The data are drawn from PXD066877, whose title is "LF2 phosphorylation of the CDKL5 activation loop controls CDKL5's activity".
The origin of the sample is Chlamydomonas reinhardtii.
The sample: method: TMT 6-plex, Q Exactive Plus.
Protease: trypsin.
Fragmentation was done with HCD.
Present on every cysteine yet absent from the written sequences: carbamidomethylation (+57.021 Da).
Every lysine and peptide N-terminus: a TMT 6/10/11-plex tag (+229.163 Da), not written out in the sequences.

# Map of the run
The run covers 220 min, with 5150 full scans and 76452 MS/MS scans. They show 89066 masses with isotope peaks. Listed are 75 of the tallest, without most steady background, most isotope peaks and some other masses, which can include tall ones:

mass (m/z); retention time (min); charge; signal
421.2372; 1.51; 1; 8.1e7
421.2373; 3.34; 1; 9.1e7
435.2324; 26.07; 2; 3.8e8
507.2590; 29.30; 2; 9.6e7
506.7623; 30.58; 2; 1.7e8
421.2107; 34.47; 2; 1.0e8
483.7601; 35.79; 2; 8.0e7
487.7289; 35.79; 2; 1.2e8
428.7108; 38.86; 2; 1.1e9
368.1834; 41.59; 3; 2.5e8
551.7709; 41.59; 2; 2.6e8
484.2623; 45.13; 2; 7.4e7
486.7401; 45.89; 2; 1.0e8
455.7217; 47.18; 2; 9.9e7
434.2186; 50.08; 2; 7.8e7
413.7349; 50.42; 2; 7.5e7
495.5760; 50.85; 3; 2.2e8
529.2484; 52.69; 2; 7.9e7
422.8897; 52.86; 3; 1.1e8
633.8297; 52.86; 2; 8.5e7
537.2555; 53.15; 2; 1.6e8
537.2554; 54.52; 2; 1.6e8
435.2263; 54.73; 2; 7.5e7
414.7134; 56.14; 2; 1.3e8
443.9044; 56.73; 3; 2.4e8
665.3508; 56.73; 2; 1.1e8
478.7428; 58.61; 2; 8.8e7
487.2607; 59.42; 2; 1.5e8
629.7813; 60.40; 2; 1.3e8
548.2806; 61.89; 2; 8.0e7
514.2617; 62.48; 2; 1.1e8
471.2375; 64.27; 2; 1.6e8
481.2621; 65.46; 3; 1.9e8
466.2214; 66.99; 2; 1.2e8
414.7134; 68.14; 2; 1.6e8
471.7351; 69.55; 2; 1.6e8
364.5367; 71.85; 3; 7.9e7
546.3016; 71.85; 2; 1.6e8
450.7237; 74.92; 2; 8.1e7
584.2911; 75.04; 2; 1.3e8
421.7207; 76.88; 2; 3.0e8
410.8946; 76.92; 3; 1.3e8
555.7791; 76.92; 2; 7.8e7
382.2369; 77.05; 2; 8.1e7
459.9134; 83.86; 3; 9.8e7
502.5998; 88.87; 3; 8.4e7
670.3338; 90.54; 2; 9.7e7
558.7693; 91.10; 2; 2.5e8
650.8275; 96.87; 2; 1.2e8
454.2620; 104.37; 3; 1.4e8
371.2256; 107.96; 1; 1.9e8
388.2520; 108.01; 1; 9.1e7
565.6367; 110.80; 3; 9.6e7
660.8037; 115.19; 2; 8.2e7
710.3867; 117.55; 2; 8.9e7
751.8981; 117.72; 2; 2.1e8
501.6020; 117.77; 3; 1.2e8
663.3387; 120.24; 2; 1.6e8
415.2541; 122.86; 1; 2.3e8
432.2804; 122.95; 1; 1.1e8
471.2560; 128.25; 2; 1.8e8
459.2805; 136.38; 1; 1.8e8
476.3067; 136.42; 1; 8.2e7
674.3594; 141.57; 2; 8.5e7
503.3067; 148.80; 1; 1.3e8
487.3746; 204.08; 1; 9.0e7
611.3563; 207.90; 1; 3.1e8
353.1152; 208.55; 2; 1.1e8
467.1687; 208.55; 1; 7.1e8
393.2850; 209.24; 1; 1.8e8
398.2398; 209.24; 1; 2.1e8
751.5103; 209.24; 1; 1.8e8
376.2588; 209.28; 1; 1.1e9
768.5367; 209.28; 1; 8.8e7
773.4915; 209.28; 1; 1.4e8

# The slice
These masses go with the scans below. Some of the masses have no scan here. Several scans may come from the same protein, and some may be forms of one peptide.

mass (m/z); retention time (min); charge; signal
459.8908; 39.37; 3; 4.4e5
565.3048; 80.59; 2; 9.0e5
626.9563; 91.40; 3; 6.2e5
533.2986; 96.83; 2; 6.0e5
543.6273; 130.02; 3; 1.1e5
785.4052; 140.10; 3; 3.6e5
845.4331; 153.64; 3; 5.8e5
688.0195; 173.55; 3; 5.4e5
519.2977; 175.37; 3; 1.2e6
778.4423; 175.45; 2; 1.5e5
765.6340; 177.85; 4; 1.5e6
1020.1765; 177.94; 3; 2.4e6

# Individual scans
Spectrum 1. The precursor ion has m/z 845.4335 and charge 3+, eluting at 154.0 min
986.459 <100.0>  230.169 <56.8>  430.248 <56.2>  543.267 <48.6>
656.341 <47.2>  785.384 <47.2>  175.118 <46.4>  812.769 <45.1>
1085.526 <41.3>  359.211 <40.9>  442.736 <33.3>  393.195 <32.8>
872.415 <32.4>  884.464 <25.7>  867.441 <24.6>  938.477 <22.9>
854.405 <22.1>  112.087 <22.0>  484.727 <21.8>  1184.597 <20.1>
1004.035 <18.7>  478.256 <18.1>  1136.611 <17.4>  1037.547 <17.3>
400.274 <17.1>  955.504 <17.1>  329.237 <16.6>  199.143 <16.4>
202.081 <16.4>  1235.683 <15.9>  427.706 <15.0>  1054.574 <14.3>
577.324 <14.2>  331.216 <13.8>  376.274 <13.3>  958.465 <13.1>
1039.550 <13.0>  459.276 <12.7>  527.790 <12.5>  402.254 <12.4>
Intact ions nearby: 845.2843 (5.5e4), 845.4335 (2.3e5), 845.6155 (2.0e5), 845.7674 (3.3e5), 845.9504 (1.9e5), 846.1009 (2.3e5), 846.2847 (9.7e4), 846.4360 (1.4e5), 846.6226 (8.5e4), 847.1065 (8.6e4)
Annotation:
y1+ +R 175.118
b1+ +E 359.211
b2+ +A 430.248
b4+ +PE 656.341
b5+ +E 785.384
b6+ +S 872.415
b7+ +N 986.459
b8+ +V 1085.526
b9+ +V 1184.597
y8-H3PO4+ 884.464
y8-H3PO4++ 442.736
y9-H3PO4+ 955.504
y9-H3PO4++ 478.256
y10-H3PO4+ 1054.574
y10-H3PO4++ 527.790
y11-H3PO4++ 577.324
y19-H3PO4++ 1004.035
y20-H3PO4++ 1039.550
b6-H2O+ 854.405
a1+ 331.216
a2+ 402.254
a7+ 958.465
precursor-H3PO4+++ 812.769
int VV 199.143
int SN 202.081
imm(R-NH3) 112.087
whole tag 230.169
Top candidate: EAPEESNVVVVVAPASRTQS[Phospho]R (confidence 40%) / EAPEESNVVVVVAPAS[Phospho]RTQSR (confidence 30%) / EAPEESNVVVVVAPASRT[Phospho]QSR (confidence 25%)
Positional isomers that this scan does not fully resolve.

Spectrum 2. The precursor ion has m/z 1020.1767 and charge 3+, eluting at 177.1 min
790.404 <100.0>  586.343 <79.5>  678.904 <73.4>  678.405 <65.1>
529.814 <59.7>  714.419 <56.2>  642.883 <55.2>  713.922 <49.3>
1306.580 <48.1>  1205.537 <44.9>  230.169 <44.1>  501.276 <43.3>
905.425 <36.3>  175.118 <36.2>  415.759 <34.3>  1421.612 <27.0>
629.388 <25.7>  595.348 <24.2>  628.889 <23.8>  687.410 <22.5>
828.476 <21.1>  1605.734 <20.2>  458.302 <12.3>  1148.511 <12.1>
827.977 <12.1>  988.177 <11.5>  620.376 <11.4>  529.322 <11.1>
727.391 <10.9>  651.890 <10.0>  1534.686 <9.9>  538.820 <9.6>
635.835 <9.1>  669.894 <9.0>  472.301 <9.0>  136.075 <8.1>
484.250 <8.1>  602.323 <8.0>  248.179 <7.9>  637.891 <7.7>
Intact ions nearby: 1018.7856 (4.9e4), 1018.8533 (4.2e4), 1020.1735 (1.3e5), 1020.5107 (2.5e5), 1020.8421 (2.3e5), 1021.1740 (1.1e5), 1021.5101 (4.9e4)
Annotation:
y1+ +R 175.118
y4+ +PTQ 501.276
y5+ +T 602.323
y7+ +ST 790.404
y8+ +D 905.425
y11+ +GAD 1148.511
y12+ +G 1205.537
y13+ +T 1306.580
y14+ +D 1421.612
y15+ +L 1534.686
y16+ +A 1605.734
b9++ 727.391
y4-NH3+ 484.250
b4-H3PO4++ 415.759
b5-H3PO4++ 472.301
b6-H3PO4++ 529.322
b7-H3PO4++ 586.343
b8-H3PO4++ 642.883
b9-H3PO4++ 678.405
b10-H3PO4++ 713.922
b12-H3PO4++ 827.977
whole tag 230.169
b9-H3PO4++ isotope 678.904
b10-H3PO4++ isotope 714.419
b12-H3PO4++ isotope 828.476
Top candidate: S[Phospho]SKSLNNLAALDTGGADDSTTPTQR (confidence 60%) / SSKS[Phospho]LNNLAALDTGGADDSTTPTQR (confidence 20%) / SS[Phospho]KSLNNLAALDTGGADDSTTPTQR (confidence 20%)
Positional isomers that this scan does not fully resolve.

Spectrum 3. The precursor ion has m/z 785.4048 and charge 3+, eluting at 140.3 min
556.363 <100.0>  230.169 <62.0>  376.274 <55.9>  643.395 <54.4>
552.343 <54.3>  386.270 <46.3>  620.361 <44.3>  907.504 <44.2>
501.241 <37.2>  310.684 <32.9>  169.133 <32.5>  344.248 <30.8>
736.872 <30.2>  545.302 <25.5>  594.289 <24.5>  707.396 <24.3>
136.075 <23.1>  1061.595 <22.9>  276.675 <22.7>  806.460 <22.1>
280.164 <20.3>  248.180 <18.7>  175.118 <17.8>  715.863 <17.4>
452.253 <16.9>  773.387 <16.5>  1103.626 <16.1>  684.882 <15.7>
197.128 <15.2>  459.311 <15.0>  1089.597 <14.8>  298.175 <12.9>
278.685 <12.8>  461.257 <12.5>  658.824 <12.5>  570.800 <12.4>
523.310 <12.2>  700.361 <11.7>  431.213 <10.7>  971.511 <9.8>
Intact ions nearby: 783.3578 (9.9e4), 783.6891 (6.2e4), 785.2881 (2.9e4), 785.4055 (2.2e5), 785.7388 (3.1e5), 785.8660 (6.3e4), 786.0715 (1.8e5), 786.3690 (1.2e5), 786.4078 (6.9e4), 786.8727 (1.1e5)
Annotation:
y1+ +K 376.274
y2+ +M[Oxidation] 523.310
y3+ +P 620.361
y3++ 310.684
y4+ +S 707.396
y6+ +TY 971.511
b1+ +R 386.270
b5++ 431.213
b9++ 594.289
y2-CH4SO+ 459.311
y3-CH4SO+ 556.363
y3-CH4SO++ 278.685
y4-CH4SO+ 643.395
y5-CH4SO+ 806.460
y6-CH4SO+ 907.504
y8-CH4SO+ 1103.626
b3-H3PO4+ 552.343
b3-H3PO4++ 276.675
b7-H3PO4++ 461.257
b7-H2O++ 501.241
b9-H3PO4+ 1089.597
b9-H3PO4++ 545.302
int PV-CO 169.133
int PV 197.128
int PVT-H2O 280.164
int PVT 298.175
imm(Y) 136.075
whole tag 230.169
Top candidate: RPS[Phospho]PNASPAPVTYSPM[Oxidation]K (confidence 95%)

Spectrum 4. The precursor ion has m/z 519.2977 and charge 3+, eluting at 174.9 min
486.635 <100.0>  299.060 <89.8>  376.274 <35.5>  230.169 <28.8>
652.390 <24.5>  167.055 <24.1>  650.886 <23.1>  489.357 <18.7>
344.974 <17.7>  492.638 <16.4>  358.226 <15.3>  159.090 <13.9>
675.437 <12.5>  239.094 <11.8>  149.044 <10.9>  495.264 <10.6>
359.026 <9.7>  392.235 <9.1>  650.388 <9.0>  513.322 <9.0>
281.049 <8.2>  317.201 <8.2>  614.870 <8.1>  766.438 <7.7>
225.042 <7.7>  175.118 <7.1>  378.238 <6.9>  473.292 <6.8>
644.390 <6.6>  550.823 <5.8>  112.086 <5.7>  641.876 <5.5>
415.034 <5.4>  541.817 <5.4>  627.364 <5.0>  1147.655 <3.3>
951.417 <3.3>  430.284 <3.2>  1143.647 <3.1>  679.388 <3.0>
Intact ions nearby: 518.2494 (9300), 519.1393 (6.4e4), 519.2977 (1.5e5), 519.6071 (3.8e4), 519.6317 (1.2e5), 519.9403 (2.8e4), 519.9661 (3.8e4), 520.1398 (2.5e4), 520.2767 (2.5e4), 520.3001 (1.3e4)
Annotation:
y1+ +K 376.274
y2+ +L 489.357
y3+ +W 675.437
y5++ +NR 473.292
b1+ +S 317.201
b2+ +L 430.284
b3-H3PO4+ 513.322
b4-H3PO4+ 627.364
b5-H3PO4++ 392.235
b7-H3PO4++ 541.817
precursor-H3PO4+++ 486.635
imm(R-NH3) 112.086
imm(W) 159.090
whole tag 230.169
Top candidate: SLT[Phospho]NRWLK (confidence 99%)

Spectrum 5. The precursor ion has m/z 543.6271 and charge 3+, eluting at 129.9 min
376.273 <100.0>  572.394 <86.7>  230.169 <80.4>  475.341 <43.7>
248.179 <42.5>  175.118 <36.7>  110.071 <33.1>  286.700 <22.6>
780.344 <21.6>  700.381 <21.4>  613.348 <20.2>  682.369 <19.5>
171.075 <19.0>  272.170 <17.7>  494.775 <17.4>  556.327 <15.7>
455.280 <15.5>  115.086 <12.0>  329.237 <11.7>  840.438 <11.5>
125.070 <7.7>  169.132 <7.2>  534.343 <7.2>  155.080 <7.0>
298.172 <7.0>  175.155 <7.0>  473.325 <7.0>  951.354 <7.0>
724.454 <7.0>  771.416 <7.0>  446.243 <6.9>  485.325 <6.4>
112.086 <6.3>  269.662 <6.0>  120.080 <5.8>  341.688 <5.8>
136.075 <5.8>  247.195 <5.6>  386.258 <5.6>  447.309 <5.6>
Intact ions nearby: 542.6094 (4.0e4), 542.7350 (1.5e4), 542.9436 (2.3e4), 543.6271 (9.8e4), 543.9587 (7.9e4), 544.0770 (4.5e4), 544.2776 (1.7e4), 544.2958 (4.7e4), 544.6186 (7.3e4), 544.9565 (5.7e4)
Annotation:
y1+ +K 376.273
y2+ +V 475.341
y3+ +P 572.394
y3++ 286.700
b1+ +V 329.237
b2+ +G 386.258
b3-H3PO4+ 455.280
b4-H3PO4+ 556.327
b5-H3PO4+ 613.348
b6-H3PO4+ 700.381
b6-H2O+ 780.344
b7-H3PO4+ 771.416
int TPV 298.172
whole tag 230.169
Top candidate: VGS[Phospho]TGSASTPVK (confidence 85%) / VGST[Phospho]GSASTPVK (confidence 10%)
Positional isomers that this scan does not fully resolve.

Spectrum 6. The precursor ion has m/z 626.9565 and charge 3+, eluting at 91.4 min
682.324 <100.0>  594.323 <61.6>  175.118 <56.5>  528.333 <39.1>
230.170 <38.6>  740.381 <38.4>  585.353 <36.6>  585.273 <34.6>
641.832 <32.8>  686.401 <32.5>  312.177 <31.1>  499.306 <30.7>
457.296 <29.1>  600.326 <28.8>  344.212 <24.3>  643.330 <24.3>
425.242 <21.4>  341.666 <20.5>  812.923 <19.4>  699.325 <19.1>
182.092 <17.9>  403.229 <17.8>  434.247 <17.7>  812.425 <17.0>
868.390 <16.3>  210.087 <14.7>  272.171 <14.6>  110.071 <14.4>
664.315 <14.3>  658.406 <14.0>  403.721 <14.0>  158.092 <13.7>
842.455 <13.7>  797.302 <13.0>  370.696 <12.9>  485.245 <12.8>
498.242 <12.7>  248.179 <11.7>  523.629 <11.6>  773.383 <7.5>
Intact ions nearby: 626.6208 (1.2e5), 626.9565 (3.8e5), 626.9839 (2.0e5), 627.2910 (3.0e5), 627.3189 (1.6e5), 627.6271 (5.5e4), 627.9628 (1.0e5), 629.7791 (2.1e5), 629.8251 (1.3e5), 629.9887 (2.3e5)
Annotation:
y1+ +R 175.118
y2+ +H 312.177
y4+ +GE 498.242
y5+ +S 585.273
y6+ +P 682.324
y6++ 341.666
y8+ +GE 868.390
b1+ +N 344.212
b2+ +L 457.296
b3+ +A 528.333
b4+ +G 585.353
b5+ +T 686.401
y1-NH3+ 158.092
y6-H2O+ 664.315
b7-H3PO4+ 842.455
a5+ 658.406
imm(H) 110.071
whole tag 230.170
Top candidate: NLAGTSS[Phospho]AGEPSGEHR (confidence 55%) / NLAGTS[Phospho]SAGEPSGEHR (confidence 45%)
Positional isomers that this scan does not fully resolve.

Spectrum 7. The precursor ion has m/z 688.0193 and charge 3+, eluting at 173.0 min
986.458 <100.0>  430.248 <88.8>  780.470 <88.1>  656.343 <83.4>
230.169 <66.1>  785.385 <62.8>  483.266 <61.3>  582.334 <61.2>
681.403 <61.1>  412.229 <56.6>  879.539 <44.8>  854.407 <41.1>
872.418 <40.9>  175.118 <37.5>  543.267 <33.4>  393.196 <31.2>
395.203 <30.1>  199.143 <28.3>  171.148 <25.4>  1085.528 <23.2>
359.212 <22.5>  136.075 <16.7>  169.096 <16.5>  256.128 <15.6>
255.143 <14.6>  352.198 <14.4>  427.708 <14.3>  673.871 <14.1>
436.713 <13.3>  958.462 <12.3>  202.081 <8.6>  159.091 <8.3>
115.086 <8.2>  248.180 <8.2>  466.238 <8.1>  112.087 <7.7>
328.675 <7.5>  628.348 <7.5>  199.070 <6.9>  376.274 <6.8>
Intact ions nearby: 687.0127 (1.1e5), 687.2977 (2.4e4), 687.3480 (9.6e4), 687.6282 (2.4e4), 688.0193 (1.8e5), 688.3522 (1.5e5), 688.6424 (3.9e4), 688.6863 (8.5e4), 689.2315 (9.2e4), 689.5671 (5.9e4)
Annotation:
y1+ +R 175.118
b1+ +E 359.212
b2+ +A 430.248
b4+ +PE 656.343
b5+ +E 785.385
b6+ +S 872.418
b7+ +N 986.458
b8+ +V 1085.528
y4-H3PO4+ 412.229
y5-H3PO4+ 483.266
y6-H3PO4+ 582.334
y7-H3PO4+ 681.403
y8-H3PO4+ 780.470
y9-H3PO4+ 879.539
b6-H2O+ 854.407
a4+ 628.348
a7+ 958.462
int AP 169.096
int VV-CO 171.148
int VV 199.143
int SN 202.081
imm(R-NH3) 112.087
whole tag 230.169
Top candidate: EAPEESNVVVVVAPAS[Phospho]R (confidence 99%)

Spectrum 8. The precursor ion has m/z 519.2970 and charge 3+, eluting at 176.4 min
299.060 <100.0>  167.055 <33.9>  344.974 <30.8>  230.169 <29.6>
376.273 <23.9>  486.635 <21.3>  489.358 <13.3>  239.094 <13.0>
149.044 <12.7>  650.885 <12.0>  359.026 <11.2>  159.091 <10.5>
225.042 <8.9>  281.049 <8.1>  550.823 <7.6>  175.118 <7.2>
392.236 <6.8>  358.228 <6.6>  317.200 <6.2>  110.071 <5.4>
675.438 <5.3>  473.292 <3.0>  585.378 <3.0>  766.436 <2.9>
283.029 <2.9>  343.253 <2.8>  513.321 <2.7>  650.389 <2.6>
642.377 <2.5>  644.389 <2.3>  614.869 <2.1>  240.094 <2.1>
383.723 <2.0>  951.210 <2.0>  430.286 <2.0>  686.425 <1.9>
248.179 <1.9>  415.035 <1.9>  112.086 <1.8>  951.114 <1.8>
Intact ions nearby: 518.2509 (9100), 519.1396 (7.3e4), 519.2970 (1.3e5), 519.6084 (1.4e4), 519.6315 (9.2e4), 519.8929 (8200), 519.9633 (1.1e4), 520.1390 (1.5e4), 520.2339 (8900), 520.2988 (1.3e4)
The same precursor as scan 4, but 2 min later. Recurring here: scan 4's b1+, b2+, y1+, y2+, y3+ and y5++.
Annotation:
y1+ +K 376.273
y2+ +L 489.358
y3+ +W 675.438
y5++ +NR 473.292
b1+ +S 317.200
b2+ +L 430.286
b3-H3PO4+ 513.321
b5-H3PO4++ 392.236
precursor-H3PO4+++ 486.635
imm(R-NH3) 112.086
imm(W) 159.091
whole tag 230.169
Top candidate: SLT[Phospho]NRWLK (confidence 99%)

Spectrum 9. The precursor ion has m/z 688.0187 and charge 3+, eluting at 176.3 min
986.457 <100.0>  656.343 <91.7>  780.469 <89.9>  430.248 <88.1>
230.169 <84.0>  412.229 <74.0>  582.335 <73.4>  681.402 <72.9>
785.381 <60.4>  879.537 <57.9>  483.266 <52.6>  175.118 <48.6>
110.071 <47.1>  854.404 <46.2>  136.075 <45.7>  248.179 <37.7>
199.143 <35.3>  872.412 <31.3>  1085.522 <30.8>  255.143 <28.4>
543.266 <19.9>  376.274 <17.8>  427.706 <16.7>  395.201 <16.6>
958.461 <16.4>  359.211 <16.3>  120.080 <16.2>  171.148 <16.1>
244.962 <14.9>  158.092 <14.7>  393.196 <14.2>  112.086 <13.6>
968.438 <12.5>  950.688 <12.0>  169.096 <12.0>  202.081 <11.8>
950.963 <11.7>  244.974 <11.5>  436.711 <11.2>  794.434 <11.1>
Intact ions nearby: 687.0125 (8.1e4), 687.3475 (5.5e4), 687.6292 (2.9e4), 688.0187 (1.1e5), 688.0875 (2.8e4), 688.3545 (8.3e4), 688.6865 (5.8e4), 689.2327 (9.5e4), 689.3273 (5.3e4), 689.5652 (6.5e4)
The same precursor as scan 7, but 3 min later. The peaks in common include scan 7's b1+, b2+, b4+, b5+, b6+, b7+, b8+ and y1+.
Annotation:
y1+ +R 175.118
b1+ +E 359.211
b2+ +A 430.248
b4+ +PE 656.343
b5+ +E 785.381
b6+ +S 872.412
b7+ +N 986.457
b8+ +V 1085.522
y1-NH3+ 158.092
y4-H3PO4+ 412.229
y5-H3PO4+ 483.266
y6-H3PO4+ 582.335
y7-H3PO4+ 681.402
y8-H3PO4+ 780.469
y9-H3PO4+ 879.537
b6-H2O+ 854.404
b7-H2O+ 968.438
a7+ 958.461
int AP 169.096
int VV-CO 171.148
int VV 199.143
int SN 202.081
imm(R-NH3) 112.086
whole tag 230.169
Top candidate: EAPEESNVVVVVAPAS[Phospho]R (confidence 99%)

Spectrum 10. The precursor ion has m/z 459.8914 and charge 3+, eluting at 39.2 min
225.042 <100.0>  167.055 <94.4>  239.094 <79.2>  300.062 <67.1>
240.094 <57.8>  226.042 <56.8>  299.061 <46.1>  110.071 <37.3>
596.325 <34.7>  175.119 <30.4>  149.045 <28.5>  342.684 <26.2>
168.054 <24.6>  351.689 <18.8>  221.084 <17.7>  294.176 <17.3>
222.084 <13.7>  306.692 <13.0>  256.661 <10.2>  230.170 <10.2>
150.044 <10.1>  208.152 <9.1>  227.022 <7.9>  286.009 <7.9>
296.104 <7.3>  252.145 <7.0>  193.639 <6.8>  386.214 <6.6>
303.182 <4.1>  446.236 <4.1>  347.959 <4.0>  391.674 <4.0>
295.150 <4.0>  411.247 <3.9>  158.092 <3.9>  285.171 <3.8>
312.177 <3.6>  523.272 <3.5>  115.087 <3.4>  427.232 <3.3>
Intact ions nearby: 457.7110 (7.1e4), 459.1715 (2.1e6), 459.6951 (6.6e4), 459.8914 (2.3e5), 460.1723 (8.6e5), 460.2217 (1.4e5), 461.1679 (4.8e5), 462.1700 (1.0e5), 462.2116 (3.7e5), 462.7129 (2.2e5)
Annotation:
y1+ +R 175.119
y2+ +H 312.177
y3+ +V 411.247
y6+ +GGA 596.325
b1++ +R 193.639
b5++ 391.674
y1-NH3+ 158.092
y2-NH3+ 295.150
b3-H3PO4++ 256.661
b4-H3PO4++ 285.171
b5-H3PO4++ 342.684
precursor-H3PO4+++ 427.232
imm(H) 110.071
whole tag 230.170
Top candidate: RGS[Phospho]GDGGAVHR (confidence 99%)

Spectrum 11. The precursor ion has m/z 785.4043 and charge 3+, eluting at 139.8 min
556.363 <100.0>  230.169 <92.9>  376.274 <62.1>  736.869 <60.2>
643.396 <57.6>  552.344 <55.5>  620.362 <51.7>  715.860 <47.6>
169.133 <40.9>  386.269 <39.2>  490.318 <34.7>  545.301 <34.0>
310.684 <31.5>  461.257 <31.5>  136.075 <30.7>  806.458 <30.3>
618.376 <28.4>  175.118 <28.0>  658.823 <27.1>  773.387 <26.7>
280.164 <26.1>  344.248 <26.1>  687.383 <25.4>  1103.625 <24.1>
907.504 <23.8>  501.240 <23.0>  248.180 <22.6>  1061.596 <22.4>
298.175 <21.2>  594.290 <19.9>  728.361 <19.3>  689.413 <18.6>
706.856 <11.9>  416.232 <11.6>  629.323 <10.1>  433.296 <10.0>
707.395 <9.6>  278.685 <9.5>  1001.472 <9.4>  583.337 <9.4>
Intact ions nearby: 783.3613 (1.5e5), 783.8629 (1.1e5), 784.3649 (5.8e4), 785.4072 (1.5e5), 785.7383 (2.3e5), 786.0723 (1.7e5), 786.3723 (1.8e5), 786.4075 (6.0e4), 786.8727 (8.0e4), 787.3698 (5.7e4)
The same precursor as scan 3. A modification may sit on another residue here, which would move the fragments between the two sites. Recurring here: that scan's b1+, b9++, y1+, y3+, y3++ and y4+.
Annotation:
y1+ +K 376.274
y3+ +PM[Oxidation] 620.362
y3++ 310.684
y4+ +S 707.395
b1+ +R 386.269
b9++ 594.290
y3-CH4SO+ 556.363
y3-CH4SO++ 278.685
y4-CH4SO+ 643.396
y5-CH4SO+ 806.458
y6-CH4SO+ 907.504
y8-CH4SO+ 1103.625
b3-H2O+ 552.344
b7-H2O+ 1001.472
b7-H3PO4++ 461.257
b7-H2O++ 501.240
b9-H3PO4++ 545.301
int PVT-H2O 280.164
int PVT 298.175
int PAPVTY 629.323
imm(Y) 136.075
whole tag 230.169
Top candidate: RPSPNAS[Phospho]PAPVTYSPM[Oxidation]K (confidence 55%) / RPS[Phospho]PNASPAPVTYSPM[Oxidation]K (confidence 35%)
Positional isomers that this scan does not fully resolve.

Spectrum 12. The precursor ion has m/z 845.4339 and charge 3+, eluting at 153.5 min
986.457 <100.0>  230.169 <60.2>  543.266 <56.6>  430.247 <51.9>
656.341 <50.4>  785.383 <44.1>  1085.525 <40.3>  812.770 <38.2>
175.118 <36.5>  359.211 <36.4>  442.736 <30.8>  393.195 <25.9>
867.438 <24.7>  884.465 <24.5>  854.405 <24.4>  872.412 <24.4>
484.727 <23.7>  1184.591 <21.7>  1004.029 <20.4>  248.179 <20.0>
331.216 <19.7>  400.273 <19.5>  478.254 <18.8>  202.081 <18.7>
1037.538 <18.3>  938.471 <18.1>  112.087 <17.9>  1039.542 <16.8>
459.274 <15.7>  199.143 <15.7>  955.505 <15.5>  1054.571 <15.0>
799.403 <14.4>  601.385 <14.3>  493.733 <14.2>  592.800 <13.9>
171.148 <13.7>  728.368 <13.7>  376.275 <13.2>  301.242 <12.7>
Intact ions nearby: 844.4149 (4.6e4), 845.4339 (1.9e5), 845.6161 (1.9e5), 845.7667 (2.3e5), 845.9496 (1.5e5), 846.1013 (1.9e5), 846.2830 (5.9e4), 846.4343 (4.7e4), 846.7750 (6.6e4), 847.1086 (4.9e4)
Annotation:
y1+ +R 175.118
b1+ +E 359.211
b2+ +A 430.247
b4+ +PE 656.341
b5+ +E 785.383
b6+ +S 872.412
b7+ +N 986.457
b8+ +V 1085.525
b9+ +V 1184.591
y8-H3PO4+ 884.465
y8-H3PO4++ 442.736
y9-H3PO4+ 955.505
y9-H3PO4++ 478.254
y10-H3PO4+ 1054.571
y19-H3PO4++ 1004.029
y20-H3PO4++ 1039.542
b6-H2O+ 854.405
a1+ 331.216
precursor-H3PO4+++ 812.770
int VV-CO 171.148
int VV 199.143
int SN 202.081
imm(R-NH3) 112.087
whole tag 230.169
Top candidate: EAPEESNVVVVVAPASRTQS[Phospho]R (confidence 40%) / EAPEESNVVVVVAPAS[Phospho]RTQSR (confidence 30%) / EAPEESNVVVVVAPASRT[Phospho]QSR (confidence 25%)
Positional isomers that this scan does not fully resolve.

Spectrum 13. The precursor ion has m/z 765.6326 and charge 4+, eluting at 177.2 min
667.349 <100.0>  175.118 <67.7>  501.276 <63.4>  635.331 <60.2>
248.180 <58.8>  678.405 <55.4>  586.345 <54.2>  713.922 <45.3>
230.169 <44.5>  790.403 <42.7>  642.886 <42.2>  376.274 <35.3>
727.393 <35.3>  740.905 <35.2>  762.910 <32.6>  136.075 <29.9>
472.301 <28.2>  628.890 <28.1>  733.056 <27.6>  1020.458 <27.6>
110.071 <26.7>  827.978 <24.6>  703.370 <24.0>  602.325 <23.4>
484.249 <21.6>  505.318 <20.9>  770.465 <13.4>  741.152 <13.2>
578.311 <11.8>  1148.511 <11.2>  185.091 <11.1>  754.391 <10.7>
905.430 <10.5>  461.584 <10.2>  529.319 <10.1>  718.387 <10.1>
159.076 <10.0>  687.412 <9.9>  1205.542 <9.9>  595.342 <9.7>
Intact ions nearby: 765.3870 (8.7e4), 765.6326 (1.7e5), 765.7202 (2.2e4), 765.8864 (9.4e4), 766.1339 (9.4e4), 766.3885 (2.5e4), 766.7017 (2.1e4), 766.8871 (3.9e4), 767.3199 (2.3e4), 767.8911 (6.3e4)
Annotation:
y1+ +R 175.118
y4+ +PTQ 501.276
y5+ +T 602.325
y6+ +T 703.370
y7+ +S 790.403
y8+ +D 905.430
y9+ +D 1020.458
y11+ +GA 1148.511
y12+ +G 1205.542
b6++ 578.311
b7++ +N 635.331
b9++ +LA 727.393
b10++ +A 762.910
y4-NH3+ 484.249
b5-H3PO4++ 472.301
b6-H3PO4++ 529.319
b7-H3PO4++ 586.345
b8-H3PO4++ 642.886
b9-H3PO4++ 678.405
b9-H2O++ 718.387
b10-H3PO4++ 713.922
b10-NH3++ 754.391
b11-H3PO4++ 770.465
b12-H3PO4++ 827.978
int TG 159.076
whole tag 230.169
Top candidate: S[Phospho]SKSLNNLAALDTGGADDSTTPTQR selected as M+1 (confidence 40%) / SSKS[Phospho]LNNLAALDTGGADDSTTPTQR selected as M+1 (confidence 30%) / SS[Phospho]KSLNNLAALDTGGADDSTTPTQR selected as M+1 (confidence 25%)
Positional isomers that this scan does not fully resolve.

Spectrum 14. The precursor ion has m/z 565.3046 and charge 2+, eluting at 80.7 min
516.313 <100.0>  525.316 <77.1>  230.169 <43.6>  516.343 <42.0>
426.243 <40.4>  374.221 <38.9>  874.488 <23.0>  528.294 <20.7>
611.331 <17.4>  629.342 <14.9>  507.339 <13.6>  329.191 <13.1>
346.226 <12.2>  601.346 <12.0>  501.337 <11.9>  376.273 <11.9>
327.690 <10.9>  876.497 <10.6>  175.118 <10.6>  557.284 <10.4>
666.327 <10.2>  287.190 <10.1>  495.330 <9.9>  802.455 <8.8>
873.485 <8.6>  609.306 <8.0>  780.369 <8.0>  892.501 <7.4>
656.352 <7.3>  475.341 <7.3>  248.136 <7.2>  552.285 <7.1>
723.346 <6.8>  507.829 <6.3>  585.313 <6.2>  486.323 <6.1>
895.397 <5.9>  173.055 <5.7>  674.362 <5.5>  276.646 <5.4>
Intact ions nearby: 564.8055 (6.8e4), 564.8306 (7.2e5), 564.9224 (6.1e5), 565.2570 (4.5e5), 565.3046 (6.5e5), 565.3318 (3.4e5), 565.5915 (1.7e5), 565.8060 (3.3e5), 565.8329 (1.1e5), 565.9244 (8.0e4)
Annotation:
y1+ +K 376.273
y2+ +V 475.341
b1+ +G 287.190
b2+ +S 374.221
b5-H3PO4+ 557.284
b6-H3PO4+ 656.352
a2+ 346.226
precursor-H3PO4++ 516.313
whole tag 230.169
Top candidate: GSGGS[Phospho]VK (confidence 90%)

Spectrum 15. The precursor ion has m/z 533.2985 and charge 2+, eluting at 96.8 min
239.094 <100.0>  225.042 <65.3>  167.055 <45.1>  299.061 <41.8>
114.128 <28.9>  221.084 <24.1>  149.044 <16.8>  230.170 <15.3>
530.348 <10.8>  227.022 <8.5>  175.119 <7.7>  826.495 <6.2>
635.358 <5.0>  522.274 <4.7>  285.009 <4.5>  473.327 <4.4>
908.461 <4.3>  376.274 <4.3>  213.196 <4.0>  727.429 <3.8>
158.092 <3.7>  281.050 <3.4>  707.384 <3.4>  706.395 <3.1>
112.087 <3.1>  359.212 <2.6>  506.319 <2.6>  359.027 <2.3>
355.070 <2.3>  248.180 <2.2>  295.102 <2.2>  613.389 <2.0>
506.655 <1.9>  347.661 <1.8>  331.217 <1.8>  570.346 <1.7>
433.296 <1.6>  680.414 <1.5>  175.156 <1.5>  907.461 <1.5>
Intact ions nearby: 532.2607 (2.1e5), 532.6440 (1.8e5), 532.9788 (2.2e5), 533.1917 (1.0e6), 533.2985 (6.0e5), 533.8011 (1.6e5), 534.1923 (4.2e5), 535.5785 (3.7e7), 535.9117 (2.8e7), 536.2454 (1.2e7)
Annotation:
y1+ +R 175.119
y6+ 707.384
b1+ +E 359.212
b2+ +Y 522.274
b3+ +L 635.358
b4+ +A 706.395
y1-NH3+ 158.092
a1+ 331.217
imm(R-NH3) 112.087
whole tag 230.170
Top candidate: EYLAQGR (confidence 90%)

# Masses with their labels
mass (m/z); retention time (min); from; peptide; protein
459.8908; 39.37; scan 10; RGS[Phospho]GDGGAVHR; PAS domain-containing protein (A0A2K3DGJ3)
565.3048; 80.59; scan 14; GSGGS[Phospho]VK; PAS domain-containing protein (A0A2K3DGJ3)
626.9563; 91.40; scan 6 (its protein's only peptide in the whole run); NLAGTSS[Phospho]AGEPSGEHR (site uncertain); Protein kinase domain-containing protein (A0A2K3CND9) (rests on one peptide)
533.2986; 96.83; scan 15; EYLAQGR; 5'-nucleotidase (A0A2K3DXP6)
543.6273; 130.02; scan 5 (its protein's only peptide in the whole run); VGS[Phospho]TGSASTPVK (site uncertain); Tubby C-terminal domain-containing protein (A8ISI1) (rests on one peptide)
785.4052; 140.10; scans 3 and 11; RPS[Phospho]PNASPAPVTYSPM[Oxidation]K; PAS domain-containing protein (A0A2K3DGJ3)
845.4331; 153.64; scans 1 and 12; EAPEESNVVVVVAPASRTQS[Phospho]R (site uncertain); 5'-nucleotidase (A0A2K3DXP6)
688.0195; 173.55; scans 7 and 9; EAPEESNVVVVVAPAS[Phospho]R; 5'-nucleotidase (A0A2K3DXP6)
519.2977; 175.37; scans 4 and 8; SLT[Phospho]NRWLK; 5'-nucleotidase (A0A2K3DXP6)
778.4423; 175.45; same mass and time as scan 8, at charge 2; SLT[Phospho]NRWLK; 5'-nucleotidase (A0A2K3DXP6)
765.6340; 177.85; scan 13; S[Phospho]SKSLNNLAALDTGGADDSTTPTQR selected as M+1 (site uncertain); 5'-nucleotidase (A0A2K3DXP6)
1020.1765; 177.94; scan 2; S[Phospho]SKSLNNLAALDTGGADDSTTPTQR (site uncertain); 5'-nucleotidase (A0A2K3DXP6)

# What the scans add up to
- Scans 1, 2, 4, 7, 8, 9, 12, 13 and 15: 5 peptides of 5'-nucleotidase (CHLRE_03g180450v5, A0A2K3DXP6). These scans cover residues 45-65, 511-517, 564-571 and 575-599 of its 634 residues.
- Scans 3, 10, 11 and 14: 3 peptides of PAS domain-containing protein (CHLRE_08g361950v5, A0A2K3DGJ3). These scans cover residues 1615-1631, 1907-1917 and 2372-2378 of its 2884 residues.